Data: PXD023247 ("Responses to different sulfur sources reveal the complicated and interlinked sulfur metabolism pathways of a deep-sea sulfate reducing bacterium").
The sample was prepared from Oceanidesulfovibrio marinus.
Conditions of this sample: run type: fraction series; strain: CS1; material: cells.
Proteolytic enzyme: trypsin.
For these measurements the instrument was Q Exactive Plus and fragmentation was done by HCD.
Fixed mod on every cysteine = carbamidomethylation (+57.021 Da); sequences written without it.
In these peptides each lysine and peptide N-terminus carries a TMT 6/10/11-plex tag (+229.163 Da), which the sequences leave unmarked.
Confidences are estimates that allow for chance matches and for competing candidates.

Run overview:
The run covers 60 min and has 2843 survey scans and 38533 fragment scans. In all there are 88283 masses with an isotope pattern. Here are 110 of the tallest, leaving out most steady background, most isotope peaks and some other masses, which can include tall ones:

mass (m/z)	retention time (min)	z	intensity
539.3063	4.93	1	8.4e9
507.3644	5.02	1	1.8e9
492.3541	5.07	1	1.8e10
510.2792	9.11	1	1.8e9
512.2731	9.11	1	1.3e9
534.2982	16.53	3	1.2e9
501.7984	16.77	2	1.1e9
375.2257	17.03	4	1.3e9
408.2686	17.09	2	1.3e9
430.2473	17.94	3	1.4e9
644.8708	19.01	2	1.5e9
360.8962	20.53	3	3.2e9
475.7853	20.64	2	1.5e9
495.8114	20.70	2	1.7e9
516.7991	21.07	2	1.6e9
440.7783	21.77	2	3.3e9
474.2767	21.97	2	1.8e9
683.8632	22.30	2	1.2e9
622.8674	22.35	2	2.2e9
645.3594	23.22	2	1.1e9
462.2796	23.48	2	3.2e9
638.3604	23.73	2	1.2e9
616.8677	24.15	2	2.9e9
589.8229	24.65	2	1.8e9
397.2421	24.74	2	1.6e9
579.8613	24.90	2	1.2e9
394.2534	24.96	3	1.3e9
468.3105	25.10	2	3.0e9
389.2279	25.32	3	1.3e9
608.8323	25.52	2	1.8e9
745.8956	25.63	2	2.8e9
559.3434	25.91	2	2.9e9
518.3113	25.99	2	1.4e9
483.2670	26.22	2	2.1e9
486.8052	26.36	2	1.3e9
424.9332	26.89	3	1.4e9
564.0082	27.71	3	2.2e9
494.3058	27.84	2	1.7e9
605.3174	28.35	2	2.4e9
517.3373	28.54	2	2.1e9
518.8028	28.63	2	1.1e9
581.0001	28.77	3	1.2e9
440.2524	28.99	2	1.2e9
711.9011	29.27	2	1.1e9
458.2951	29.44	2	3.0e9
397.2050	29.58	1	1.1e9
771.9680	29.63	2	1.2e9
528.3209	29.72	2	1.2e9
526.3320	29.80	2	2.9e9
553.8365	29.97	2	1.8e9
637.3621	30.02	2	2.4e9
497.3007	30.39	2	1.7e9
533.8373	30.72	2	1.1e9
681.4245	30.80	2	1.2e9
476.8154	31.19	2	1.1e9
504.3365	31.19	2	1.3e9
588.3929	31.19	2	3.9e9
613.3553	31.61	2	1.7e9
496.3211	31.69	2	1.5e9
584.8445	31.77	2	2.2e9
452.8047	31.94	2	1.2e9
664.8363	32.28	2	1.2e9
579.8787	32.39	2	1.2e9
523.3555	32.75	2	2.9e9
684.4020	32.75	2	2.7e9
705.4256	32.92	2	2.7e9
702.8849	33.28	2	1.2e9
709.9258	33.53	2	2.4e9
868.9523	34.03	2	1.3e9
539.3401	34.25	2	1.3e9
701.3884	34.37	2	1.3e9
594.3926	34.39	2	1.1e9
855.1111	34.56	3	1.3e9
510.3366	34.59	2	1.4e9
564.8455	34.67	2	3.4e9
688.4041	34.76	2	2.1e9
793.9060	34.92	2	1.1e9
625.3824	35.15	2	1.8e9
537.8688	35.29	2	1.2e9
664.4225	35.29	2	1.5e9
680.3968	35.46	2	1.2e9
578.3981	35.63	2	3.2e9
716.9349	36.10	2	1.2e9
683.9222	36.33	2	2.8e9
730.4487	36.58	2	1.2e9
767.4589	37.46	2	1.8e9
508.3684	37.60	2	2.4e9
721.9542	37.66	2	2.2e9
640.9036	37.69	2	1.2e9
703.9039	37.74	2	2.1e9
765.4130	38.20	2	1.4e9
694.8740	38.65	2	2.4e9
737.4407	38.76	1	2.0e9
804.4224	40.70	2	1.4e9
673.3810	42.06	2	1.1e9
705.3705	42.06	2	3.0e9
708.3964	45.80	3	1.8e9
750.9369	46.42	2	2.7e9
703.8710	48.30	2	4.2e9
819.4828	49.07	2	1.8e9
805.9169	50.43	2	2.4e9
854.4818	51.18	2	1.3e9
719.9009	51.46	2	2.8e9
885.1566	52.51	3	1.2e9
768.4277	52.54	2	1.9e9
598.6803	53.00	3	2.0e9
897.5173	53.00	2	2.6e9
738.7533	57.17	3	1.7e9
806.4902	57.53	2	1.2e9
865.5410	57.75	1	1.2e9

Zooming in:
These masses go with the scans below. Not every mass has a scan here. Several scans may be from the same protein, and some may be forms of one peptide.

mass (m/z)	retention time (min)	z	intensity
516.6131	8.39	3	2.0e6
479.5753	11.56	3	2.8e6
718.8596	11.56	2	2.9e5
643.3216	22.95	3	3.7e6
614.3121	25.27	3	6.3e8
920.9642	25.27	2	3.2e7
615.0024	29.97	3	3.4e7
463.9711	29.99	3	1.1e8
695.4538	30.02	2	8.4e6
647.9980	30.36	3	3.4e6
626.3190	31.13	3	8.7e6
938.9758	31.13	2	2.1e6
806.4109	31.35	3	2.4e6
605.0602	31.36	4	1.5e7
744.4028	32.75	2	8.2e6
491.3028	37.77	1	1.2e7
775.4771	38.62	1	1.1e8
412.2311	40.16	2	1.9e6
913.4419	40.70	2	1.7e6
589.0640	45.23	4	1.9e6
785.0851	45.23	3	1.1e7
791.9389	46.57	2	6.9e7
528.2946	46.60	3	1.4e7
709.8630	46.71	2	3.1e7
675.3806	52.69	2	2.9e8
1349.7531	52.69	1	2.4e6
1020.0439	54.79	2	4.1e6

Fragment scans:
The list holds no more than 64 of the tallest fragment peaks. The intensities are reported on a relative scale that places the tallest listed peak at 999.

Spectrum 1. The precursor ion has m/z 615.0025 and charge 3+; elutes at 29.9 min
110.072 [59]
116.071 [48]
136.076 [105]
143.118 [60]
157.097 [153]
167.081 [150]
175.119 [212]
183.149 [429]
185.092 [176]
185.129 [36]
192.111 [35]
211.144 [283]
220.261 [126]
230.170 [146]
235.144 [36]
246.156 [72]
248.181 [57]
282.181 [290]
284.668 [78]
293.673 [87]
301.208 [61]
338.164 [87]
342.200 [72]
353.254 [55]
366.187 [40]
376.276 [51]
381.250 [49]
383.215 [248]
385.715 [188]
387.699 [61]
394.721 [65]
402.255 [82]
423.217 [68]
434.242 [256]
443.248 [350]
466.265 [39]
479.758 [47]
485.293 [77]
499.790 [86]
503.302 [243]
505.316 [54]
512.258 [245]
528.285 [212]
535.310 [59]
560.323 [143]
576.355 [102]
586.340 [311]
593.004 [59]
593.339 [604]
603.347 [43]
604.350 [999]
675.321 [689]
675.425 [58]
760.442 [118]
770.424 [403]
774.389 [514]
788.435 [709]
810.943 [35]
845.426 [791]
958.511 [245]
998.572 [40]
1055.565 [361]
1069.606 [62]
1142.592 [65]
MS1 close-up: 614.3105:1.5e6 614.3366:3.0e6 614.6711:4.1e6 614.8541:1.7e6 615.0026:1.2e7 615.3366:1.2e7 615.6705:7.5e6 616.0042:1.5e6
Peptide matches: {"ATTTPSPLAVYEHAR": 0.99}
What each peak is:
110.072	imm. H
136.076	imm. Y
157.097	int(PS-CO)
167.081	int(PS-H2O)
175.119	y1
183.149	int(PL-CO)
185.092	int(PS)
185.129	int(LA)
192.111	y3^2
211.144	int(PL)
230.170	intact tag
246.156	y2
282.181	int(PLA)
301.208	b1
338.164	y5^2
366.187	y3-NH3
381.250	int(PLAV)
383.215	y3
387.699	y6^2
402.255	b2
423.217	y7^2
466.265	int(PSPLA)
479.758	y8^2
485.293	b3-H2O
503.302	b3
512.258	y4
528.285	y9^2
576.355	a4
586.340	b4-H2O
604.350	b4
675.321	y5
760.442	a6
770.424	b6-H2O
774.389	y6
788.435	b6
845.426	y7
958.511	y8
998.572	b8
1055.565	y9
1069.606	b9
1142.592	y10

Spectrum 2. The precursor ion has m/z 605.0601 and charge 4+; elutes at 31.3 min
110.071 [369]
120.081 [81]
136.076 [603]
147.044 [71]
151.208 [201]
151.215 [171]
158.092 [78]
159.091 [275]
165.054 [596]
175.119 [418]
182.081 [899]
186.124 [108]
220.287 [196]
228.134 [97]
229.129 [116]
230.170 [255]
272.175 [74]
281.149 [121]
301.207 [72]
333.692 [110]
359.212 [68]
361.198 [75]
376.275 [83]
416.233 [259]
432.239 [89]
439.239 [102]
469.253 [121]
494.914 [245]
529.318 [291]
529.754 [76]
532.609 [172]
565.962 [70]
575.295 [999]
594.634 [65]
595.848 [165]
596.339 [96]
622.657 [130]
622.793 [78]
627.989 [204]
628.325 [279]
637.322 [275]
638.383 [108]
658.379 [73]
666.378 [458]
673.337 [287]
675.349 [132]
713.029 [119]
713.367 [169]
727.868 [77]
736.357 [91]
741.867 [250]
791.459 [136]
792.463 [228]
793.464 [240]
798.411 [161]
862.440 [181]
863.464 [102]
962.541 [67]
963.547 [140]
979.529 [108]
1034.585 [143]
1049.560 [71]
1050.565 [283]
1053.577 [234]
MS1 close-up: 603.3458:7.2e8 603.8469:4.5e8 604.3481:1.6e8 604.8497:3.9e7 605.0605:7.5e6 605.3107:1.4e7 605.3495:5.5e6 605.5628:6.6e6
Peptide matches: {"EVAHPNTTEHHIQWINVY": 0.99}
What each peak is:
110.071	imm. H
136.076	imm. Y
159.091	imm. W
182.081	y1
228.134	int(IN)
230.170	intact tag
281.149	y2
333.692	b4^2
359.212	b1
439.239	b6^2
494.914	b11^3
529.318	b3
532.609	b12^3
575.295	b13^3
637.322	b14^3
638.383	a4
666.378	b4
673.337	b10^2
713.029	b16^3
713.367	b16^3 isotope
741.867	b11^2
798.411	b12^2
862.440	b13^2

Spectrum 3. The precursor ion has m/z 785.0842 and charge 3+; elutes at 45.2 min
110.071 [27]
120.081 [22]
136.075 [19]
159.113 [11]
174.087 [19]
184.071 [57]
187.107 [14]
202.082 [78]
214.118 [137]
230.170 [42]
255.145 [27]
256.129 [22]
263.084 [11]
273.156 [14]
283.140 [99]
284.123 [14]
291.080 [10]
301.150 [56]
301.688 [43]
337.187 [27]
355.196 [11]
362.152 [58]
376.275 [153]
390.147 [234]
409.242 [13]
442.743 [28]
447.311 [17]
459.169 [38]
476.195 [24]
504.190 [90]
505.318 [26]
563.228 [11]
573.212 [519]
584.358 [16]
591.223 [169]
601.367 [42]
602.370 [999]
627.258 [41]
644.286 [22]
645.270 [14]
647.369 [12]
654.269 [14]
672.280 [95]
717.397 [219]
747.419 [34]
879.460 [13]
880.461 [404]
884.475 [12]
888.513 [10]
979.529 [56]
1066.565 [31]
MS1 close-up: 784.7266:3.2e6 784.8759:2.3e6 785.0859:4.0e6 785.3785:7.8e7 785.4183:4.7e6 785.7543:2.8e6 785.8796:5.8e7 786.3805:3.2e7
Peptide matches: {"AAFQIGAFEFSAHGQDAK": 0.90}
What each peak is:
110.071	imm. H
120.081	imm. F
230.170	intact tag
337.187	y4-NH3^2
376.275	y1
442.743	y6^2
447.311	y2
647.369	b4
747.419	y5
884.475	y6
888.513	b7

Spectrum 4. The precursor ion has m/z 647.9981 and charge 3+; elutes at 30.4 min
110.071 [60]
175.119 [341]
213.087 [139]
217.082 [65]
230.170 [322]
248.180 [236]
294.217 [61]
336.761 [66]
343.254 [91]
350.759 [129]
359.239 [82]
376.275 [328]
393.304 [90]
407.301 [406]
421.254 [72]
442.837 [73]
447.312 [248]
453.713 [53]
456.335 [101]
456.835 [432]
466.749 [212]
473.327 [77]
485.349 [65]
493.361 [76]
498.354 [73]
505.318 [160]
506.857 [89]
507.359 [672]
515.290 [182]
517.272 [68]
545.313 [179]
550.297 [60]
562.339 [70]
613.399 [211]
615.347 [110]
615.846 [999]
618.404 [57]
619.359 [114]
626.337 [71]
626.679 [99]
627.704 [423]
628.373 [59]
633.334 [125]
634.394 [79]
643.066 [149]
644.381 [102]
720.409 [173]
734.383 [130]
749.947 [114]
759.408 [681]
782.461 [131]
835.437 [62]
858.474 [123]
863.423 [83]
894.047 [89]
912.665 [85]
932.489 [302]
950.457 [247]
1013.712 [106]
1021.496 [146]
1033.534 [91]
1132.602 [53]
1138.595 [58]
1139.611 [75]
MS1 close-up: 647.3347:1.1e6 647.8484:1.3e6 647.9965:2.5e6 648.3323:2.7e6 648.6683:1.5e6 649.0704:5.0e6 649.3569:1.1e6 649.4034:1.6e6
Peptide matches: {"ISDVDVSQEMTSFVR": 0.90}
What each peak is:
175.119	y1
230.170	intact tag
343.254	b1
421.254	y3
545.313	b3
644.381	b4
759.408	b5
858.474	b6

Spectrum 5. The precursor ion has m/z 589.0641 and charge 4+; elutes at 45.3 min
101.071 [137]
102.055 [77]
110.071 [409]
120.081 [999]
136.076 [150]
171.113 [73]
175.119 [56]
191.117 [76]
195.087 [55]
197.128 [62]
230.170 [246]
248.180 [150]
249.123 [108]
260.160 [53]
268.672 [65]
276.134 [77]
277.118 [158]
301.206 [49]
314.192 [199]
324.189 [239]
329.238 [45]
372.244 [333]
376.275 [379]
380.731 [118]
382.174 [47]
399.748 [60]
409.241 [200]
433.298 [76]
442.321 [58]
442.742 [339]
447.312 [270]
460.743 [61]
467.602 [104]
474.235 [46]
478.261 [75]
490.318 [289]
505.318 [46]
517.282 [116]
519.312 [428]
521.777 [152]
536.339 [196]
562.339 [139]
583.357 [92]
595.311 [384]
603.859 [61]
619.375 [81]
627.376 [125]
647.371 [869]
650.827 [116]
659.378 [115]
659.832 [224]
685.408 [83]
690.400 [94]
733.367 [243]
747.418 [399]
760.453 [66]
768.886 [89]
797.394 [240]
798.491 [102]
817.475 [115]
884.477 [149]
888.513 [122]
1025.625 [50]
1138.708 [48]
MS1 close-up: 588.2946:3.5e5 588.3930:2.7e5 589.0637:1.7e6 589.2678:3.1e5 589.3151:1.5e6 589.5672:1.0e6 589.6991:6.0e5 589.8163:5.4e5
Same neutral mass as scan 3, at another charge and at about the same time. The peaks in common include that scan's b4, b7, y1, y2, y5, y6 and y6^2.
Peptide matches: {"AAFQIGAFEFSAHGQDAK": 0.99}
What each peak is:
101.071	imm. Q
102.055	imm. E
110.071	imm. H
120.081	imm. F
171.113	int(IG)
195.087	int(HG)
230.170	intact tag
249.123	int(FE-CO)
276.134	int(FQ)
277.118	int(FE)
301.206	b1
372.244	b2
376.275	y1
442.742	y6^2
447.312	y2
478.261	y7^2
519.312	b3
521.777	y8^2
562.339	y3
595.311	y9^2
619.375	a4
647.371	b4
650.827	y10-H2O^2
659.832	y10^2
690.400	y4
733.367	y11^2
747.418	y5
760.453	b5
768.886	y12^2
797.394	y13^2
817.475	b6
884.477	y6
888.513	b7

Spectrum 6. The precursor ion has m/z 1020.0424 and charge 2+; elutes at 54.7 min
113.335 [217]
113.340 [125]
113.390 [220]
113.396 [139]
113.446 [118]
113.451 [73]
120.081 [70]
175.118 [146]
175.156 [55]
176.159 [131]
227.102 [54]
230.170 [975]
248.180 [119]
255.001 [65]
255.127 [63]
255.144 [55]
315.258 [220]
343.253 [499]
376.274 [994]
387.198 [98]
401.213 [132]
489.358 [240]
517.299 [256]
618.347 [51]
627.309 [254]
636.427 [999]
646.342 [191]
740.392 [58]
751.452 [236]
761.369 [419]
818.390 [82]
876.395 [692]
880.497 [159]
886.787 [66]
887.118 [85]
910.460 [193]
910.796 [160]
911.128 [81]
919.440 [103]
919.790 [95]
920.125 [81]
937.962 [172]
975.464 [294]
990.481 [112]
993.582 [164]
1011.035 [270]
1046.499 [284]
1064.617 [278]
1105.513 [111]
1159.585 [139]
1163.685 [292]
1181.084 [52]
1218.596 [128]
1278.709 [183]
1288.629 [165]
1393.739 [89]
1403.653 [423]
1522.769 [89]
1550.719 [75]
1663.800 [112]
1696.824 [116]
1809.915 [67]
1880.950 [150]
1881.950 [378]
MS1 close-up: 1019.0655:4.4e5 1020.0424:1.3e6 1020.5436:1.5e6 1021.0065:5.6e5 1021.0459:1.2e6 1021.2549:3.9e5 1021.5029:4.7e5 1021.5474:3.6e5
Peptide matches: no reliable match

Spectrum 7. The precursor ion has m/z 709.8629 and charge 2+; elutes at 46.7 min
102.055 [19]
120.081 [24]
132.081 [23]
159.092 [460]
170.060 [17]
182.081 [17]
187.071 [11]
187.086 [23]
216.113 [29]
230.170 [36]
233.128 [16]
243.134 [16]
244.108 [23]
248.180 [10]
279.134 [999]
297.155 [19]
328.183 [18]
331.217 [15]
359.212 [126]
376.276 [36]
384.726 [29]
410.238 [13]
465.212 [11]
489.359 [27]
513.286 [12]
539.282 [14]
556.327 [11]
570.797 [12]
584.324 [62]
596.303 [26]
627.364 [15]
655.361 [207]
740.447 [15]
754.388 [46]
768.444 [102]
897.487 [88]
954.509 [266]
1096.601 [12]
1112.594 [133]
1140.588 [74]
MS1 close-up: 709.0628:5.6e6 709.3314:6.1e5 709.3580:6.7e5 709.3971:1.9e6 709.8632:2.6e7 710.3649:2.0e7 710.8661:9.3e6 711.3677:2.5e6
Peptide matches: {"EPGAAIEGWPY": 0.99}
What each peak is:
102.055	imm. E
159.092	imm. W
182.081	y1
187.071	int(EG)
216.113	int(GW-CO)
230.170	intact tag
243.134	int(IE)
244.108	int(GW)
279.134	y2
297.155	int(PGAA)
331.217	a1
359.212	b1
410.238	int(PGAAI)
465.212	y3
513.286	b3
539.282	int(PGAAIE)
556.327	a4
584.324	b4
627.364	a5
655.361	b5
740.447	a6
768.444	b6
897.487	b7
954.509	b8
1112.594	a9
1140.588	b9

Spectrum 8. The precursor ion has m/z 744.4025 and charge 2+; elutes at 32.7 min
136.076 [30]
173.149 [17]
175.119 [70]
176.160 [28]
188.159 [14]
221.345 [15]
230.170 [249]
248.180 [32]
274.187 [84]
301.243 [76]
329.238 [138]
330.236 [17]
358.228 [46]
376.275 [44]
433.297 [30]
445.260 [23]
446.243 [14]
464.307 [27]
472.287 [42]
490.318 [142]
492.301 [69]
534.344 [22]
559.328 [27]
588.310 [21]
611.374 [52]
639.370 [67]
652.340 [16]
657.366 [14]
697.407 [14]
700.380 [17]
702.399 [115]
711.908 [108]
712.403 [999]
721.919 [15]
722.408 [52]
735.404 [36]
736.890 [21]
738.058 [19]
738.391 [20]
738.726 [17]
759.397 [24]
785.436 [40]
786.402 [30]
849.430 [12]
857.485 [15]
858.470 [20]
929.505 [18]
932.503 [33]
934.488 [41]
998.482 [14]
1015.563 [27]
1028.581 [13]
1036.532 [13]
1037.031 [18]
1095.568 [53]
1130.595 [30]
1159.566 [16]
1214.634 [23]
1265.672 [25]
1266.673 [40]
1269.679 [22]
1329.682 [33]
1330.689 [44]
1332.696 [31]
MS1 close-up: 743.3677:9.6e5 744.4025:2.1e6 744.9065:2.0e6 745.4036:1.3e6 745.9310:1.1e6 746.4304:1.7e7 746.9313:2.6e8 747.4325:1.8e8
Peptide matches: {"VYFM[Oxidation]PDGGK": 0.99}
What each peak is:
136.076	imm. Y
230.170	intact tag
301.243	a1
329.238	b1
376.275	y1
433.297	y2
464.307	a2
490.318	y3
492.301	b2
611.374	a3
639.370	b3
702.399	y5
712.403	parent-CH4SO^2
722.408	b4-CH4SO
785.436	y6-CH4SO
786.402	b4
849.430	y6
932.503	y7-CH4SO
934.488	b6-CH4SO
998.482	b6
1095.568	y8-CH4SO
1159.566	y8

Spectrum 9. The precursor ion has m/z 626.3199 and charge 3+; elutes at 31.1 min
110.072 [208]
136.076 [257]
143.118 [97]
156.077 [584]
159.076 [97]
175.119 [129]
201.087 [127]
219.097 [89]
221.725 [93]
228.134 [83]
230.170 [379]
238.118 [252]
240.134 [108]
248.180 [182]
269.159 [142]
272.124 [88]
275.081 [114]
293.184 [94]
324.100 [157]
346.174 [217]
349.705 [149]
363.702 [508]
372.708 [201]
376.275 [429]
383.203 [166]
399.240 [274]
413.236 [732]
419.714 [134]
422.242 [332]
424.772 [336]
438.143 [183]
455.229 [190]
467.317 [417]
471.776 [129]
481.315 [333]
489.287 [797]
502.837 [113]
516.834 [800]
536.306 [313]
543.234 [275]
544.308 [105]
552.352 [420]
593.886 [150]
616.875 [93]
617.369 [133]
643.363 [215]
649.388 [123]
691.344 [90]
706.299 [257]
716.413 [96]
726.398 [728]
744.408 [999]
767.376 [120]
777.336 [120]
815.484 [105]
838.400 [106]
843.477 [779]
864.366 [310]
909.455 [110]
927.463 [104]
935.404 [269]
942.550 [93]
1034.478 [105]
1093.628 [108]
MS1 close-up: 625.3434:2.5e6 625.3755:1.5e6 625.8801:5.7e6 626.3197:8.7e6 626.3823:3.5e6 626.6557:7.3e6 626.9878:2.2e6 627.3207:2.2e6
Peptide matches: {"TSAPGTVVASAYCNIH": 0.99}
What each peak is:
110.072	imm. H
136.076	imm. Y
156.077	y1
230.170	intact tag
269.159	y2
272.124	y4^2
383.203	y3
438.143	int(YCN)
489.287	b3
543.234	y4
643.363	b5
706.299	y5
716.413	a6
726.398	b6-H2O
744.408	b6
777.336	y6
815.484	a7
843.477	b7
864.366	y7
935.404	y8
942.550	b8
1034.478	y9

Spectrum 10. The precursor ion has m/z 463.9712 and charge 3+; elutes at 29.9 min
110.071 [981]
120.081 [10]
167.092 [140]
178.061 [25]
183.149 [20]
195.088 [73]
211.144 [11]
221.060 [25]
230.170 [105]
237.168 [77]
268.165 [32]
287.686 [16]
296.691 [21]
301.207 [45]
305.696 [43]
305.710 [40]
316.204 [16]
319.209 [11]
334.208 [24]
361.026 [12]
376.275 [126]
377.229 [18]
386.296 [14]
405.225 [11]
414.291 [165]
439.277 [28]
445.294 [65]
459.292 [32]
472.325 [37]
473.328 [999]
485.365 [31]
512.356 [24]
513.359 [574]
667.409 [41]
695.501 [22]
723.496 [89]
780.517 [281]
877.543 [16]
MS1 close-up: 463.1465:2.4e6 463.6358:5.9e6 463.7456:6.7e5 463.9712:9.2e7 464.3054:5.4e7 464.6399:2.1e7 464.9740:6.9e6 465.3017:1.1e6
Peptide matches: {"ALVPLGHPK": 0.99}
What each peak is:
110.071	imm. H
167.092	int(GH-CO)
183.149	int(PL-CO)
195.088	int(GH)
211.144	int(PL)
230.170	intact tag
237.168	y2^2
268.165	int(PLG)
301.207	b1
305.696	y3^2
334.208	y4^2
376.275	y1
386.296	a2
405.225	int(PLGH)
414.291	b2
439.277	y6^2
459.292	b7^2
473.328	y2
485.365	a3
513.359	b3
667.409	y4
695.501	a5
723.496	b5
780.517	b6
877.543	y6

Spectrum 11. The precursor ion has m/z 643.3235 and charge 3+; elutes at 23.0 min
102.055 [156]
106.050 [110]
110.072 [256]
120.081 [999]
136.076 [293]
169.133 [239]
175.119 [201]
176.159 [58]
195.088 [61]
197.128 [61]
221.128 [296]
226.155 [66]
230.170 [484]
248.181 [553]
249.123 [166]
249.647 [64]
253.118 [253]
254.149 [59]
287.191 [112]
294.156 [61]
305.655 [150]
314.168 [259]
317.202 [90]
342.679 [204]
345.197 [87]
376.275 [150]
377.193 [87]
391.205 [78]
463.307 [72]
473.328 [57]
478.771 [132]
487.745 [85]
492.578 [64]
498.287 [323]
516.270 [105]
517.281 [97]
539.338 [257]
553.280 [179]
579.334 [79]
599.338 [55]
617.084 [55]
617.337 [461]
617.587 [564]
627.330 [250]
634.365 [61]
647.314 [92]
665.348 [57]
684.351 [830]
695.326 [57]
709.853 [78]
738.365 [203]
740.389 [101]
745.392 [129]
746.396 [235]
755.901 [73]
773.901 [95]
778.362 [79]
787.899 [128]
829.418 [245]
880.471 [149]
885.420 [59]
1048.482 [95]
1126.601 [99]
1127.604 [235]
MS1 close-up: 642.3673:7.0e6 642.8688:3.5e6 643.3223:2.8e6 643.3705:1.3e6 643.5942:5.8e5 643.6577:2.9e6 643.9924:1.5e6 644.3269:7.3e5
Peptide matches: {"GPNEGPVYTHHGVTFS": 0.99}
What each peak is:
102.055	imm. E
106.050	y1
110.072	imm. H
120.081	imm. F
136.076	imm. Y
230.170	intact tag
253.118	y2
254.149	int(GPV)
287.191	b1
294.156	int(HGV)
498.287	b3
599.338	a4
627.330	b4
647.314	y6
684.351	b5
709.853	b11^2
738.365	b12^2
787.899	b13^2
829.418	b14-H2O^2
880.471	b7
885.420	y8
1048.482	y9

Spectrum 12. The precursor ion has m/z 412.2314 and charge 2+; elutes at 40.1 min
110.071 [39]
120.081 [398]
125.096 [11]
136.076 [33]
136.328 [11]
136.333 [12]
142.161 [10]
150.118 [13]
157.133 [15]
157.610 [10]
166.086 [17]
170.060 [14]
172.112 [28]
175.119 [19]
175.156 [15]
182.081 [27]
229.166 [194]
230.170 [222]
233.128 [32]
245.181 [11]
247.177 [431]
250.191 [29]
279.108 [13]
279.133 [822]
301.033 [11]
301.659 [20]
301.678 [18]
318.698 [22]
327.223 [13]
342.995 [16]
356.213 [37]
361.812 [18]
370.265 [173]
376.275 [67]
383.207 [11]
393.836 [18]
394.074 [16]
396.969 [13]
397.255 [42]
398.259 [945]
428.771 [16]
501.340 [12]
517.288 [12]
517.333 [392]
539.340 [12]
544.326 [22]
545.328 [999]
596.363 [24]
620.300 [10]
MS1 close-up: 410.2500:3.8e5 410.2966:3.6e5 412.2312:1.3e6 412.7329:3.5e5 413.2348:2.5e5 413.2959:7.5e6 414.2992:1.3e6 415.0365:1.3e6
Peptide matches: unidentified

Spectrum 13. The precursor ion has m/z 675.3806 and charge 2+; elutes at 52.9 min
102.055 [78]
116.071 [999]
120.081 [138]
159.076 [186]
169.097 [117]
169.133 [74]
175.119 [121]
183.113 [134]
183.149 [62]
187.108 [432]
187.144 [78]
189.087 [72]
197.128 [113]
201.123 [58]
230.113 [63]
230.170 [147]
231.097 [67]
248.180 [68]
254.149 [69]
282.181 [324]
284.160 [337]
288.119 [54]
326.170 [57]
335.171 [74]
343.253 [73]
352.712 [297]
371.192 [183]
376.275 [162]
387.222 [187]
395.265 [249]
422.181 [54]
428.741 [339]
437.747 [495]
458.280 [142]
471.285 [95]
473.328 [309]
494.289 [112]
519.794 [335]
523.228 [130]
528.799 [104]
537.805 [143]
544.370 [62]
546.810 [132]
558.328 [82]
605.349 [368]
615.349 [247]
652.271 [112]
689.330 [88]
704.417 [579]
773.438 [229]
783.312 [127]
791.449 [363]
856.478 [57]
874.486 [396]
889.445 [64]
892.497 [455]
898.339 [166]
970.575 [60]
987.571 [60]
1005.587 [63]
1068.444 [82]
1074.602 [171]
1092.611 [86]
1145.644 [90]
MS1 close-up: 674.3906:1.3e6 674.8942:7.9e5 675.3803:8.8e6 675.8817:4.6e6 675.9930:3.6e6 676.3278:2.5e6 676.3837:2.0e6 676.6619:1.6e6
Peptide matches: {"IDFVSTISAAP": 0.99}
What each peak is:
116.071	y1
120.081	imm. F
159.076	int(SA)
169.097	y2-H2O
183.113	int(IS-H2O)
187.108	y2
189.087	int(ST)
201.123	int(IS)
230.113	int(SAA)
230.170	intact tag
343.253	b1
458.280	b2
605.349	b3
704.417	b4
773.438	b5-H2O
791.449	b5
874.486	b6-H2O
892.497	b6
987.571	b7-H2O
1005.587	b7
1074.602	b8-H2O
1092.611	b8
1145.644	b9-H2O

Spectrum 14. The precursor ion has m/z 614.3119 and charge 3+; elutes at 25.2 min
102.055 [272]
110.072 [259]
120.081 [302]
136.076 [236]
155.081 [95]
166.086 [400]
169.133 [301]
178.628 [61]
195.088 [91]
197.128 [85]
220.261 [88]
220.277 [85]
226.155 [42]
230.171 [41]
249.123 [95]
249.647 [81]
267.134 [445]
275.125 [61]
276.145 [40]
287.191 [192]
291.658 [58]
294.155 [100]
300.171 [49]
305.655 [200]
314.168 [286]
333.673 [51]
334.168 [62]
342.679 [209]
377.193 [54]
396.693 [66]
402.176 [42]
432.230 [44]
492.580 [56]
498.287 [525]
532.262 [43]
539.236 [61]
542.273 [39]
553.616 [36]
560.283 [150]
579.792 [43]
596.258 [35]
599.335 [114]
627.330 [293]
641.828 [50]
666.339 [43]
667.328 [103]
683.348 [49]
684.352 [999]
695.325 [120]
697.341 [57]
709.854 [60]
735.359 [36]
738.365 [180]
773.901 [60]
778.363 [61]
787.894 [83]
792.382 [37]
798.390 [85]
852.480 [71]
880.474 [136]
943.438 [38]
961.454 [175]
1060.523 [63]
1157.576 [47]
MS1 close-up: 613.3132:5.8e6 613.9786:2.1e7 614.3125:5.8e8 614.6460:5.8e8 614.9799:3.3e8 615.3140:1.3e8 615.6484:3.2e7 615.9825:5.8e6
Compared with scan 11, the neutral mass is about 87.03 Da lighter. Recurring here: scan 11's b1, b3, b4, b5, b7, b11^2, b12^2 and b13^2. Moved by the same mass: scan 11's y2 to 166.086 (y1 here), y6 to 560.283 (y5 here), y8 to 798.390 (y7 here), y9 to 961.454 (y8 here).
Peptide matches: {"GPNEGPVYTHHGVTF": 0.99}
What each peak is:
102.055	imm. E
110.072	imm. H
120.081	imm. F
136.076	imm. Y
155.081	int(GP)
166.086	y1
169.133	int(PV-CO)
195.088	int(HG)
197.128	int(PV)
230.171	intact tag
249.123	y2-H2O
267.134	y2
275.125	int(HH)
287.191	b1
294.155	int(HGV)
402.176	int(YTH)
498.287	b3
539.236	int(YTHH)
542.273	y5-H2O
560.283	y5
599.335	a4
627.330	b4
666.339	b5-H2O
667.328	b5-NH3
684.352	b5
697.341	y6
709.854	b11^2
735.359	int(PVYTHH)
738.365	b12^2
787.894	b13^2
798.390	y7
852.480	a7
880.474	b7
943.438	y8-H2O
961.454	y8
1060.523	y9
1157.576	y10

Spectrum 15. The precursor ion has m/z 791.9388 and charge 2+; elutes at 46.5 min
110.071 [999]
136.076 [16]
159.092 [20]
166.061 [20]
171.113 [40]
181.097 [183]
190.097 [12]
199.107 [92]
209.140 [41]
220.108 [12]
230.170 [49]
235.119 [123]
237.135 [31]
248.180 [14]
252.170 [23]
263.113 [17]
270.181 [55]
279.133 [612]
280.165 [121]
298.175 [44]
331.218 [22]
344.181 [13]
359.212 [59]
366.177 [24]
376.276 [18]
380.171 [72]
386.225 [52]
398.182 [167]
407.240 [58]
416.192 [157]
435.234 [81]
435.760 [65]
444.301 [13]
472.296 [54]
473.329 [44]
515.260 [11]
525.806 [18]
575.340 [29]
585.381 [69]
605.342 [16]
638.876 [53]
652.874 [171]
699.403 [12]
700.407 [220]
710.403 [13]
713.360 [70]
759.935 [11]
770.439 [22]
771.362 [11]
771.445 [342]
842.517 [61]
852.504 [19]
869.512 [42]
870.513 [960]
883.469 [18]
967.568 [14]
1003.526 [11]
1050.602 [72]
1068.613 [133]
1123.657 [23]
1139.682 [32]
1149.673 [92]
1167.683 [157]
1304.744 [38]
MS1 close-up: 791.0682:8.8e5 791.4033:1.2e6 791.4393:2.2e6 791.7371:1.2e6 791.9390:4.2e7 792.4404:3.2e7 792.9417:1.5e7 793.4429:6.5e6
Peptide matches: {"ELLDAVPTVHPY": 0.99}
What each peak is:
110.071	imm. H
136.076	imm. Y
171.113	int(AV)
181.097	int(PT-H2O)
199.107	int(PT)
209.140	int(VH-CO)
230.170	intact tag
235.119	int(HP)
237.135	int(VH)
279.133	y2
280.165	int(VPT-H2O)
298.175	int(VPT)
331.218	a1
359.212	b1
398.182	y3-H2O
416.192	y3
435.234	int(PTVH)
444.301	a2
472.296	b2
515.260	y4
585.381	b3
652.874	b10^2
700.407	b4
713.360	y6
771.445	b5
842.517	a6
852.504	b6-H2O
870.513	b6
883.469	y8
967.568	b7
1050.602	b8-H2O
1068.613	b8
1139.682	a9
1149.673	b9-H2O
1167.683	b9
1304.744	b10

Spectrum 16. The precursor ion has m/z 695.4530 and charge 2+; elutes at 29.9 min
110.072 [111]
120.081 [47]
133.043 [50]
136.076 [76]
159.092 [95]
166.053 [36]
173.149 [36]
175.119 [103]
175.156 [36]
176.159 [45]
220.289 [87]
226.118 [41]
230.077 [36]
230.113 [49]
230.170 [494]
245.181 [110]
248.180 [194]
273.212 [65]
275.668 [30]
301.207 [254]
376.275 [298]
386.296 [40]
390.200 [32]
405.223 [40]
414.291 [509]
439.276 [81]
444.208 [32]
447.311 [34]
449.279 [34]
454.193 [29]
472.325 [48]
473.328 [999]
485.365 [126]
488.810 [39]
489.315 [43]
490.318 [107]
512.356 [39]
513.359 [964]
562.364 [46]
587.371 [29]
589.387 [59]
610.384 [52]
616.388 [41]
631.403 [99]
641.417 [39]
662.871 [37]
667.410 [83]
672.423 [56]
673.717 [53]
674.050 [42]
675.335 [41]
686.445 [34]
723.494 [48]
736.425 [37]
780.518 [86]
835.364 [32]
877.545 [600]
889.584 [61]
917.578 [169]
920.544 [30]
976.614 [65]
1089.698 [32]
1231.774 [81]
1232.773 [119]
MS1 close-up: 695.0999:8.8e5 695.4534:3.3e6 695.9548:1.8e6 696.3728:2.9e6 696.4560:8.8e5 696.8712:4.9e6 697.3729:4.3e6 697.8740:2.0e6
Same neutral mass as scan 10, at another charge and at about the same time. Recurring here: scan 10's b3, b5, b6, y1, y2, y4, y6 and y6^2.
Peptide matches: {"ALVPLGHPK": 0.99}
What each peak is:
110.072	imm. H
230.170	intact tag
273.212	a1
301.207	b1
376.275	y1
386.296	a2
405.223	int(PLGH)
414.291	b2
439.276	y6^2
473.328	y2
485.365	a3
488.810	y7^2
489.315	y7^2 isotope
513.359	b3
610.384	y3
667.410	y4
686.445	parent-H2O^2
723.494	b5
780.518	b6
877.545	y6
889.584	a7
917.578	b7
976.614	y7
1089.698	y8

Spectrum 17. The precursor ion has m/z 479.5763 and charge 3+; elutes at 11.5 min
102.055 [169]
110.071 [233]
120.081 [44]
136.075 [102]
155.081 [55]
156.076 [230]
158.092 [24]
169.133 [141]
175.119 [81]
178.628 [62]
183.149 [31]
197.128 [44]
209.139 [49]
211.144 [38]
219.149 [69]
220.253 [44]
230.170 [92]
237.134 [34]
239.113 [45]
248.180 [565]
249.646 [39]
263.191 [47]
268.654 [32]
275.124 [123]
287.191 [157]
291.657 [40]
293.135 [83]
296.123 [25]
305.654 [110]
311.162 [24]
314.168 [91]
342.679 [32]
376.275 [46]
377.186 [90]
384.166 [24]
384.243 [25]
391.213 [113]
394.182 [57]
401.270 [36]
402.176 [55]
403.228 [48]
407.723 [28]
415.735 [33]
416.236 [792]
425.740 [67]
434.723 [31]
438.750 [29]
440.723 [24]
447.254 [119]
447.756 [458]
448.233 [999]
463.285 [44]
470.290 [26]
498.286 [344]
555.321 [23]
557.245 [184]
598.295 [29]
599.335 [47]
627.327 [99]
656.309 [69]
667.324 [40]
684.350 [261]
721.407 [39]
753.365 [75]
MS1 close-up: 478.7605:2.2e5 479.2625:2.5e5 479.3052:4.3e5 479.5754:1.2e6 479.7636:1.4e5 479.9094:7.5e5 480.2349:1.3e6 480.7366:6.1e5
Relative to scan 14, this peptide measures about 404.21 Da lighter. Shared peaks include scan 14's b1, b3, b4 and b5. Shifted by that mass: scan 14's y5 to 156.076 (y1 here), y6 to 293.135 (y2 here), y7 to 394.182 (y3 here), y8 to 557.245 (y4 here), y9 to 656.309 (y5 here).
Peptide matches: {"GPNEGPVYTHH": 0.99}
What each peak is:
102.055	imm. E
110.071	imm. H
136.075	imm. Y
156.076	y1
230.170	intact tag
275.124	y2-H2O
287.191	b1
293.135	y2
377.186	y6^2
384.166	int(YTH-H2O)
384.243	b2
394.182	y3
402.176	int(YTH)
470.290	a3
498.286	b3
557.245	y4
598.295	int(PVYTH)
599.335	a4
627.327	b4
656.309	y5
667.324	b5-NH3
684.350	b5
753.365	y6

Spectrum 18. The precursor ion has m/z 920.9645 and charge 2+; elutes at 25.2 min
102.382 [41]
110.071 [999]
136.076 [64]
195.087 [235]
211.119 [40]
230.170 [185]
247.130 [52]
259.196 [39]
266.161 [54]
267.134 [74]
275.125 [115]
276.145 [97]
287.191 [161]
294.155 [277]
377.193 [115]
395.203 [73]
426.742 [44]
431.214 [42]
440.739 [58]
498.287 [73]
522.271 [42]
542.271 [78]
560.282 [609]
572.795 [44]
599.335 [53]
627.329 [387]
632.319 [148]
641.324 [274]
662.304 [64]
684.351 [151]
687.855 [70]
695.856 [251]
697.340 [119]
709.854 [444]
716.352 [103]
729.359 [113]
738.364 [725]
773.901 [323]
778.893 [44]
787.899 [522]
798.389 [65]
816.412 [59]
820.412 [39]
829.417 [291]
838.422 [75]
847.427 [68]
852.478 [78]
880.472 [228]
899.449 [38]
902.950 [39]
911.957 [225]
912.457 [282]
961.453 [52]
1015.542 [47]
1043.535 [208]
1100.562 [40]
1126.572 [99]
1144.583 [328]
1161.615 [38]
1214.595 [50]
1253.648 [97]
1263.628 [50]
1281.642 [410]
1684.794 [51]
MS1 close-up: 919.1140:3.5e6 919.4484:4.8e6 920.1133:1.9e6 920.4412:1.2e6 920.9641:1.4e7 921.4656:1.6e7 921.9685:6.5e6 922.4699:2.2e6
The same neutral mass as scan 14, at another charge and at about the same time. Recurring here: scan 14's b11^2, b12^2, b13^2, y2, y5, y6, y7 and y8.
Peptide matches: {"GPNEGPVYTHHGVTF": 0.99}
What each peak is:
110.071	imm. H
136.076	imm. Y
195.087	int(HG)
230.170	intact tag
247.130	int(HH-CO)
259.196	a1
267.134	y2
275.125	int(HH)
287.191	b1
294.155	int(HGV)
395.203	int(HGVT)
431.214	int(HHGV)
498.287	b3
542.271	y5-H2O
560.282	y5
599.335	a4
627.329	b4
632.319	b10-H2O^2
641.324	b10^2
684.351	b5
697.340	y6
709.854	b11^2
729.359	b12-H2O^2
738.364	b12^2
778.893	b13-H2O^2
787.899	b13^2
798.389	y7
829.417	b14-H2O^2
838.422	b14^2
852.478	a7
880.472	b7
911.957	parent-H2O^2
912.457	parent-NH3^2
961.453	y8
1015.542	a8
1043.535	b8
1126.572	b9-H2O
1144.583	b9
1214.595	y11
1253.648	a10
1263.628	b10-H2O
1281.642	b10

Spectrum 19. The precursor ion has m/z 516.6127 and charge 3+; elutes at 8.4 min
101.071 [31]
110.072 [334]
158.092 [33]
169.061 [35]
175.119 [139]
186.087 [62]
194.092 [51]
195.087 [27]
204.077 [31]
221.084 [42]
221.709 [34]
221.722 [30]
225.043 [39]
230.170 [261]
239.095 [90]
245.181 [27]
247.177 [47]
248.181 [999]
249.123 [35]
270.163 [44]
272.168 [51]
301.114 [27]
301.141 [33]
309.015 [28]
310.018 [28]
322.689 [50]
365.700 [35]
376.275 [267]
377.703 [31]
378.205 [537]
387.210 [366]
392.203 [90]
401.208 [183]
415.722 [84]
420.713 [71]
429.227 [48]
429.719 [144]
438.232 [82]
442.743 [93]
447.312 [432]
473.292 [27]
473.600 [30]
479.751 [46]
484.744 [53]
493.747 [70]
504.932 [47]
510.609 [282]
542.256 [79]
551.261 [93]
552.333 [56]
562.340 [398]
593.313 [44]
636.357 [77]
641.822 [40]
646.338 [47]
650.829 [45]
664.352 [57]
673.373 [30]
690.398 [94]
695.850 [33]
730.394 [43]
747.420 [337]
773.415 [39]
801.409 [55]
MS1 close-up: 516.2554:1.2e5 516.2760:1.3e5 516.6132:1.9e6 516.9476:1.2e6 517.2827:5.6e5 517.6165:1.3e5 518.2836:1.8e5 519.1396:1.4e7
Against scan 5, this peptide measures about 805.41 Da lighter. Recurring here: scan 5's y1, y2, y3, y4, y5 and y6^2.
Peptide matches: {"EFSAHGQDAK": 0.99}
What each peak is:
101.071	imm. Q
110.072	imm. H
158.092	int(GQ-CO)
186.087	int(GQ)
195.087	int(HG)
230.170	intact tag
301.114	int(GQD)
365.700	y5-NH3^2
376.275	y1
392.203	b5-H2O^2
401.208	b5^2
420.713	b6-H2O^2
429.719	b6^2
442.743	y6^2
447.312	y2
484.744	b7-H2O^2
493.747	b7^2
510.609	parent-H2O^3
542.256	b8-H2O^2
551.261	b8^2
562.340	y3
593.313	b3
636.357	a4
646.338	b4-H2O
664.352	b4
673.373	y4-NH3
690.398	y4
730.394	y5-NH3
747.420	y5
773.415	a5
801.409	b5

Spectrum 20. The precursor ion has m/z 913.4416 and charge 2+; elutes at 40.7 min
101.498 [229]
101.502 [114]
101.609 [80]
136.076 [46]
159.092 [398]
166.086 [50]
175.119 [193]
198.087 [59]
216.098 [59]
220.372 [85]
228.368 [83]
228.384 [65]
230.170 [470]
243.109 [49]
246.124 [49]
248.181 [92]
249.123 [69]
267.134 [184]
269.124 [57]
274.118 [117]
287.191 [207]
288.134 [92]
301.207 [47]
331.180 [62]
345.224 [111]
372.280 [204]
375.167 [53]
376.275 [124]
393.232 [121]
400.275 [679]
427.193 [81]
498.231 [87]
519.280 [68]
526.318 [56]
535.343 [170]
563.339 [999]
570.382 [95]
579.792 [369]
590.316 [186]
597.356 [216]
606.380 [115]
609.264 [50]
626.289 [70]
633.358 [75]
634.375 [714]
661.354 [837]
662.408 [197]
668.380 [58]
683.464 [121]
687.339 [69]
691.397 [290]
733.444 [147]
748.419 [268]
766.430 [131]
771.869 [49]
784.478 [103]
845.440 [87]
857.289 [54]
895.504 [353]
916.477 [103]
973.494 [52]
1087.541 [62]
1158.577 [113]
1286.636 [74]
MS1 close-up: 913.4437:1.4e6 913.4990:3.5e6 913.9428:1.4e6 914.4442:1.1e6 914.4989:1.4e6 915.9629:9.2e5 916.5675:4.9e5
Peptide matches: {"AAM[Oxidation]AAPSAGNAQSWTF": 0.99}
What each peak is:
159.092	imm. W
166.086	y1
198.087	int(SAG-H2O)
216.098	int(SAG)
230.170	intact tag
243.109	int(AGN)
249.123	y2-H2O
267.134	y2
301.207	b1
375.167	int(SWT)
427.193	int(PSAGN)
498.231	int(PSAGNA)
519.280	b3
526.318	b4-CH4SO
590.316	b4
597.356	b5-CH4SO
633.358	a5
661.354	b5
845.440	b7
916.477	b8
973.494	b9
1087.541	b10
1158.577	b11
1286.636	b12

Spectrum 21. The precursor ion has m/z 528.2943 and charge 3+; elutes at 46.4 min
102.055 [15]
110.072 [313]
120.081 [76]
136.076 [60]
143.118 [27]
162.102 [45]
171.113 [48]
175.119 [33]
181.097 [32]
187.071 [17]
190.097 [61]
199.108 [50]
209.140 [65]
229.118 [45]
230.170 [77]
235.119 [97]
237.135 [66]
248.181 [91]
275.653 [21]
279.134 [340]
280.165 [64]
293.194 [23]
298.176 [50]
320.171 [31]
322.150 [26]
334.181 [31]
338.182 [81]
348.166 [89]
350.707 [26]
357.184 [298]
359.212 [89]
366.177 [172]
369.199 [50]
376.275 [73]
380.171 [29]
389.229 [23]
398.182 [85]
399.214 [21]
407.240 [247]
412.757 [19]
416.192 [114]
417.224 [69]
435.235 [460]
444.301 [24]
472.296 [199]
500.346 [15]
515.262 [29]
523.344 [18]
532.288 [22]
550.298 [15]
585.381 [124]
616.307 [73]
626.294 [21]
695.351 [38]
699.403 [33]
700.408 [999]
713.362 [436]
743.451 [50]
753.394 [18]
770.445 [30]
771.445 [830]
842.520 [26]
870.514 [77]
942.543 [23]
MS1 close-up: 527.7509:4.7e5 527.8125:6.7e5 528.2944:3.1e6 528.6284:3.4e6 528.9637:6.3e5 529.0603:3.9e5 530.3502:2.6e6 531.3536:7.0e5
Same neutral mass as scan 15, at another charge and at about the same time. Shared peaks include scan 15's b3, b4, b5, b6, y2, y3, y4 and y6.
Peptide matches: {"ELLDAVPTVHPY": 0.99}
What each peak is:
102.055	imm. E
110.072	imm. H
136.076	imm. Y
143.118	int(AV-CO)
171.113	int(AV)
181.097	int(PT-H2O)
187.071	int(DA)
199.108	int(PT)
209.140	int(VH-CO)
229.118	int(LD)
230.170	intact tag
235.119	int(HP)
237.135	int(VH)
279.134	y2
280.165	int(VPT-H2O)
298.176	int(VPT)
320.171	int(TVH-H2O)
338.182	int(TVH)
357.184	y6^2
359.212	b1
398.182	y3-H2O
416.192	y3
435.235	int(PTVH)
444.301	a2
472.296	b2
515.262	y4
532.288	int(PTVHP)
585.381	b3
616.307	y5
695.351	y6-H2O
700.408	b4
713.362	y6
743.451	a5
771.445	b5
842.520	a6
870.514	b6

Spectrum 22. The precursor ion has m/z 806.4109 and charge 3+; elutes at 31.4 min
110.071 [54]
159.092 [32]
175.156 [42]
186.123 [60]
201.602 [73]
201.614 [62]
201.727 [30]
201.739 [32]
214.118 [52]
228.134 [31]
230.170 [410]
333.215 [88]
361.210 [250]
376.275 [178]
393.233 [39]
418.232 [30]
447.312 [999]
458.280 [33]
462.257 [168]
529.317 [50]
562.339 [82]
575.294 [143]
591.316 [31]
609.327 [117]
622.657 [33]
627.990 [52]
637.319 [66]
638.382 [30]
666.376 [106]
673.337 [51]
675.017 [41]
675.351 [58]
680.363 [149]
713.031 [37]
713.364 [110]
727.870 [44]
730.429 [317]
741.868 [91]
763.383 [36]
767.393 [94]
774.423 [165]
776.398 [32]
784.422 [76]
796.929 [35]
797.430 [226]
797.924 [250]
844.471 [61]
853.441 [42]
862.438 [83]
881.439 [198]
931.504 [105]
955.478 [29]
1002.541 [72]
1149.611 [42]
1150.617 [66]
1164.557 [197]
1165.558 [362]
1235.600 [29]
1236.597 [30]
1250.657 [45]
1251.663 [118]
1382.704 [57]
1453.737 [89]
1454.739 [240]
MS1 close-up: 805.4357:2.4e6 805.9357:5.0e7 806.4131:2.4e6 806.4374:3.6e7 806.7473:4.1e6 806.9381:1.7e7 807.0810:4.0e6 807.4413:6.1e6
Same neutral mass as scan 2, at another charge and at about the same time. Recurring here: scan 2's b3, b4, b10^2, b11^2 and b13^2.
Peptide matches: {"EVAHPNTTEHHIQWINVY": 0.70, "something else": 0.30}
What each peak is:
110.071	imm. H
159.092	imm. W
230.170	intact tag
458.280	b2
529.317	b3
638.382	a4
666.376	b4
673.337	b10^2
741.868	b11^2
853.441	b13-H2O^2
862.438	b13^2
955.478	b14^2

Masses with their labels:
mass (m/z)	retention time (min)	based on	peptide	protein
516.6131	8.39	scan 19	EFSAHGQDAK	Neelaredoxin (A0A6P1ZET7)
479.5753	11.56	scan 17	GPNEGPVYTHH	Neelaredoxin (A0A6P1ZET7)
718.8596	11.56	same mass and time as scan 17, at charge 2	GPNEGPVYTHH	Neelaredoxin (A0A6P1ZET7)
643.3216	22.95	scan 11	GPNEGPVYTHHGVTFS	Neelaredoxin (A0A6P1ZET7)
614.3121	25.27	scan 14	GPNEGPVYTHHGVTF	Neelaredoxin (A0A6P1ZET7)
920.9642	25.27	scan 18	GPNEGPVYTHHGVTF	Neelaredoxin (A0A6P1ZET7)
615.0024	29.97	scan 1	ATTTPSPLAVYEHAR	TolA protein (A0ABX6NFF7)
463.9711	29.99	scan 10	ALVPLGHPK	Nitroreductase family protein (A0ABX6NC07)
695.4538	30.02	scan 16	ALVPLGHPK	Nitroreductase family protein (A0ABX6NC07)
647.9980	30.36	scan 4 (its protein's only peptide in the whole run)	ISDVDVSQEMTSFVR	Flagellin (A0A6P1ZGJ6) (rests on one peptide)
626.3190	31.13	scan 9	TSAPGTVVASAYCNIH	Neelaredoxin (A0A6P1ZET7)
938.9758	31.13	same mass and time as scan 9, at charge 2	TSAPGTVVASAYCNIH	Neelaredoxin (A0A6P1ZET7)
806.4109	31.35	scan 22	EVAHPNTTEHHIQWINVY (uncertain)	Neelaredoxin (A0A6P1ZET7), if the peptide is right
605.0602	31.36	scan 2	EVAHPNTTEHHIQWINVY	Neelaredoxin (A0A6P1ZET7)
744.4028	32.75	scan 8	VYFM[Oxidation]PDGGK	Neelaredoxin (A0A6P1ZET7)
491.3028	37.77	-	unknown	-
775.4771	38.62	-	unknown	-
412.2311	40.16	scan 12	unknown	-
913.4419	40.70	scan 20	AAM[Oxidation]AAPSAGNAQSWTF	Nitroreductase family protein (A0ABX6NC07)
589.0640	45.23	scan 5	AAFQIGAFEFSAHGQDAK	Neelaredoxin (A0A6P1ZET7)
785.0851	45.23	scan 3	AAFQIGAFEFSAHGQDAK	Neelaredoxin (A0A6P1ZET7)
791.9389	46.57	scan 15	ELLDAVPTVHPY	Nitroreductase family protein (A0ABX6NC07)
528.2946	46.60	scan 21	ELLDAVPTVHPY	Nitroreductase family protein (A0ABX6NC07)
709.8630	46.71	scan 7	EPGAAIEGWPY	TolA protein (A0ABX6NFF7)
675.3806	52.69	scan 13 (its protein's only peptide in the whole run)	IDFVSTISAAP	Uncharacterized protein (A0ABX6NMZ1) (rests on one peptide)
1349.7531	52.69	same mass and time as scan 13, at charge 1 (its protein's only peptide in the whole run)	IDFVSTISAAP	Uncharacterized protein (A0ABX6NMZ1) (rests on one peptide)
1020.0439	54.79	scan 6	unknown	-

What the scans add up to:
- Scans 1 and 7: 2 peptides of TolA protein (E8L03_06080, A0ABX6NFF7). These scans cover residues 7-21 and 88-98 of its 390 residues.
- Scans 2, 3, 5, 8, 9, 11, 14, 17, 18 and 19: 8 peptides of Neelaredoxin (DQK91_14115, A0A6P1ZET7). These scans cover residues 42-100 and 103-118 of its 130 residues. Scan 22 may belong here too.
- Scans 10, 15, 16, 20 and 21: 3 peptides of Nitroreductase family protein (E8L03_03980, A0ABX6NC07). These scans cover residues 32-47, 54-65 and 142-150 of its 170 residues.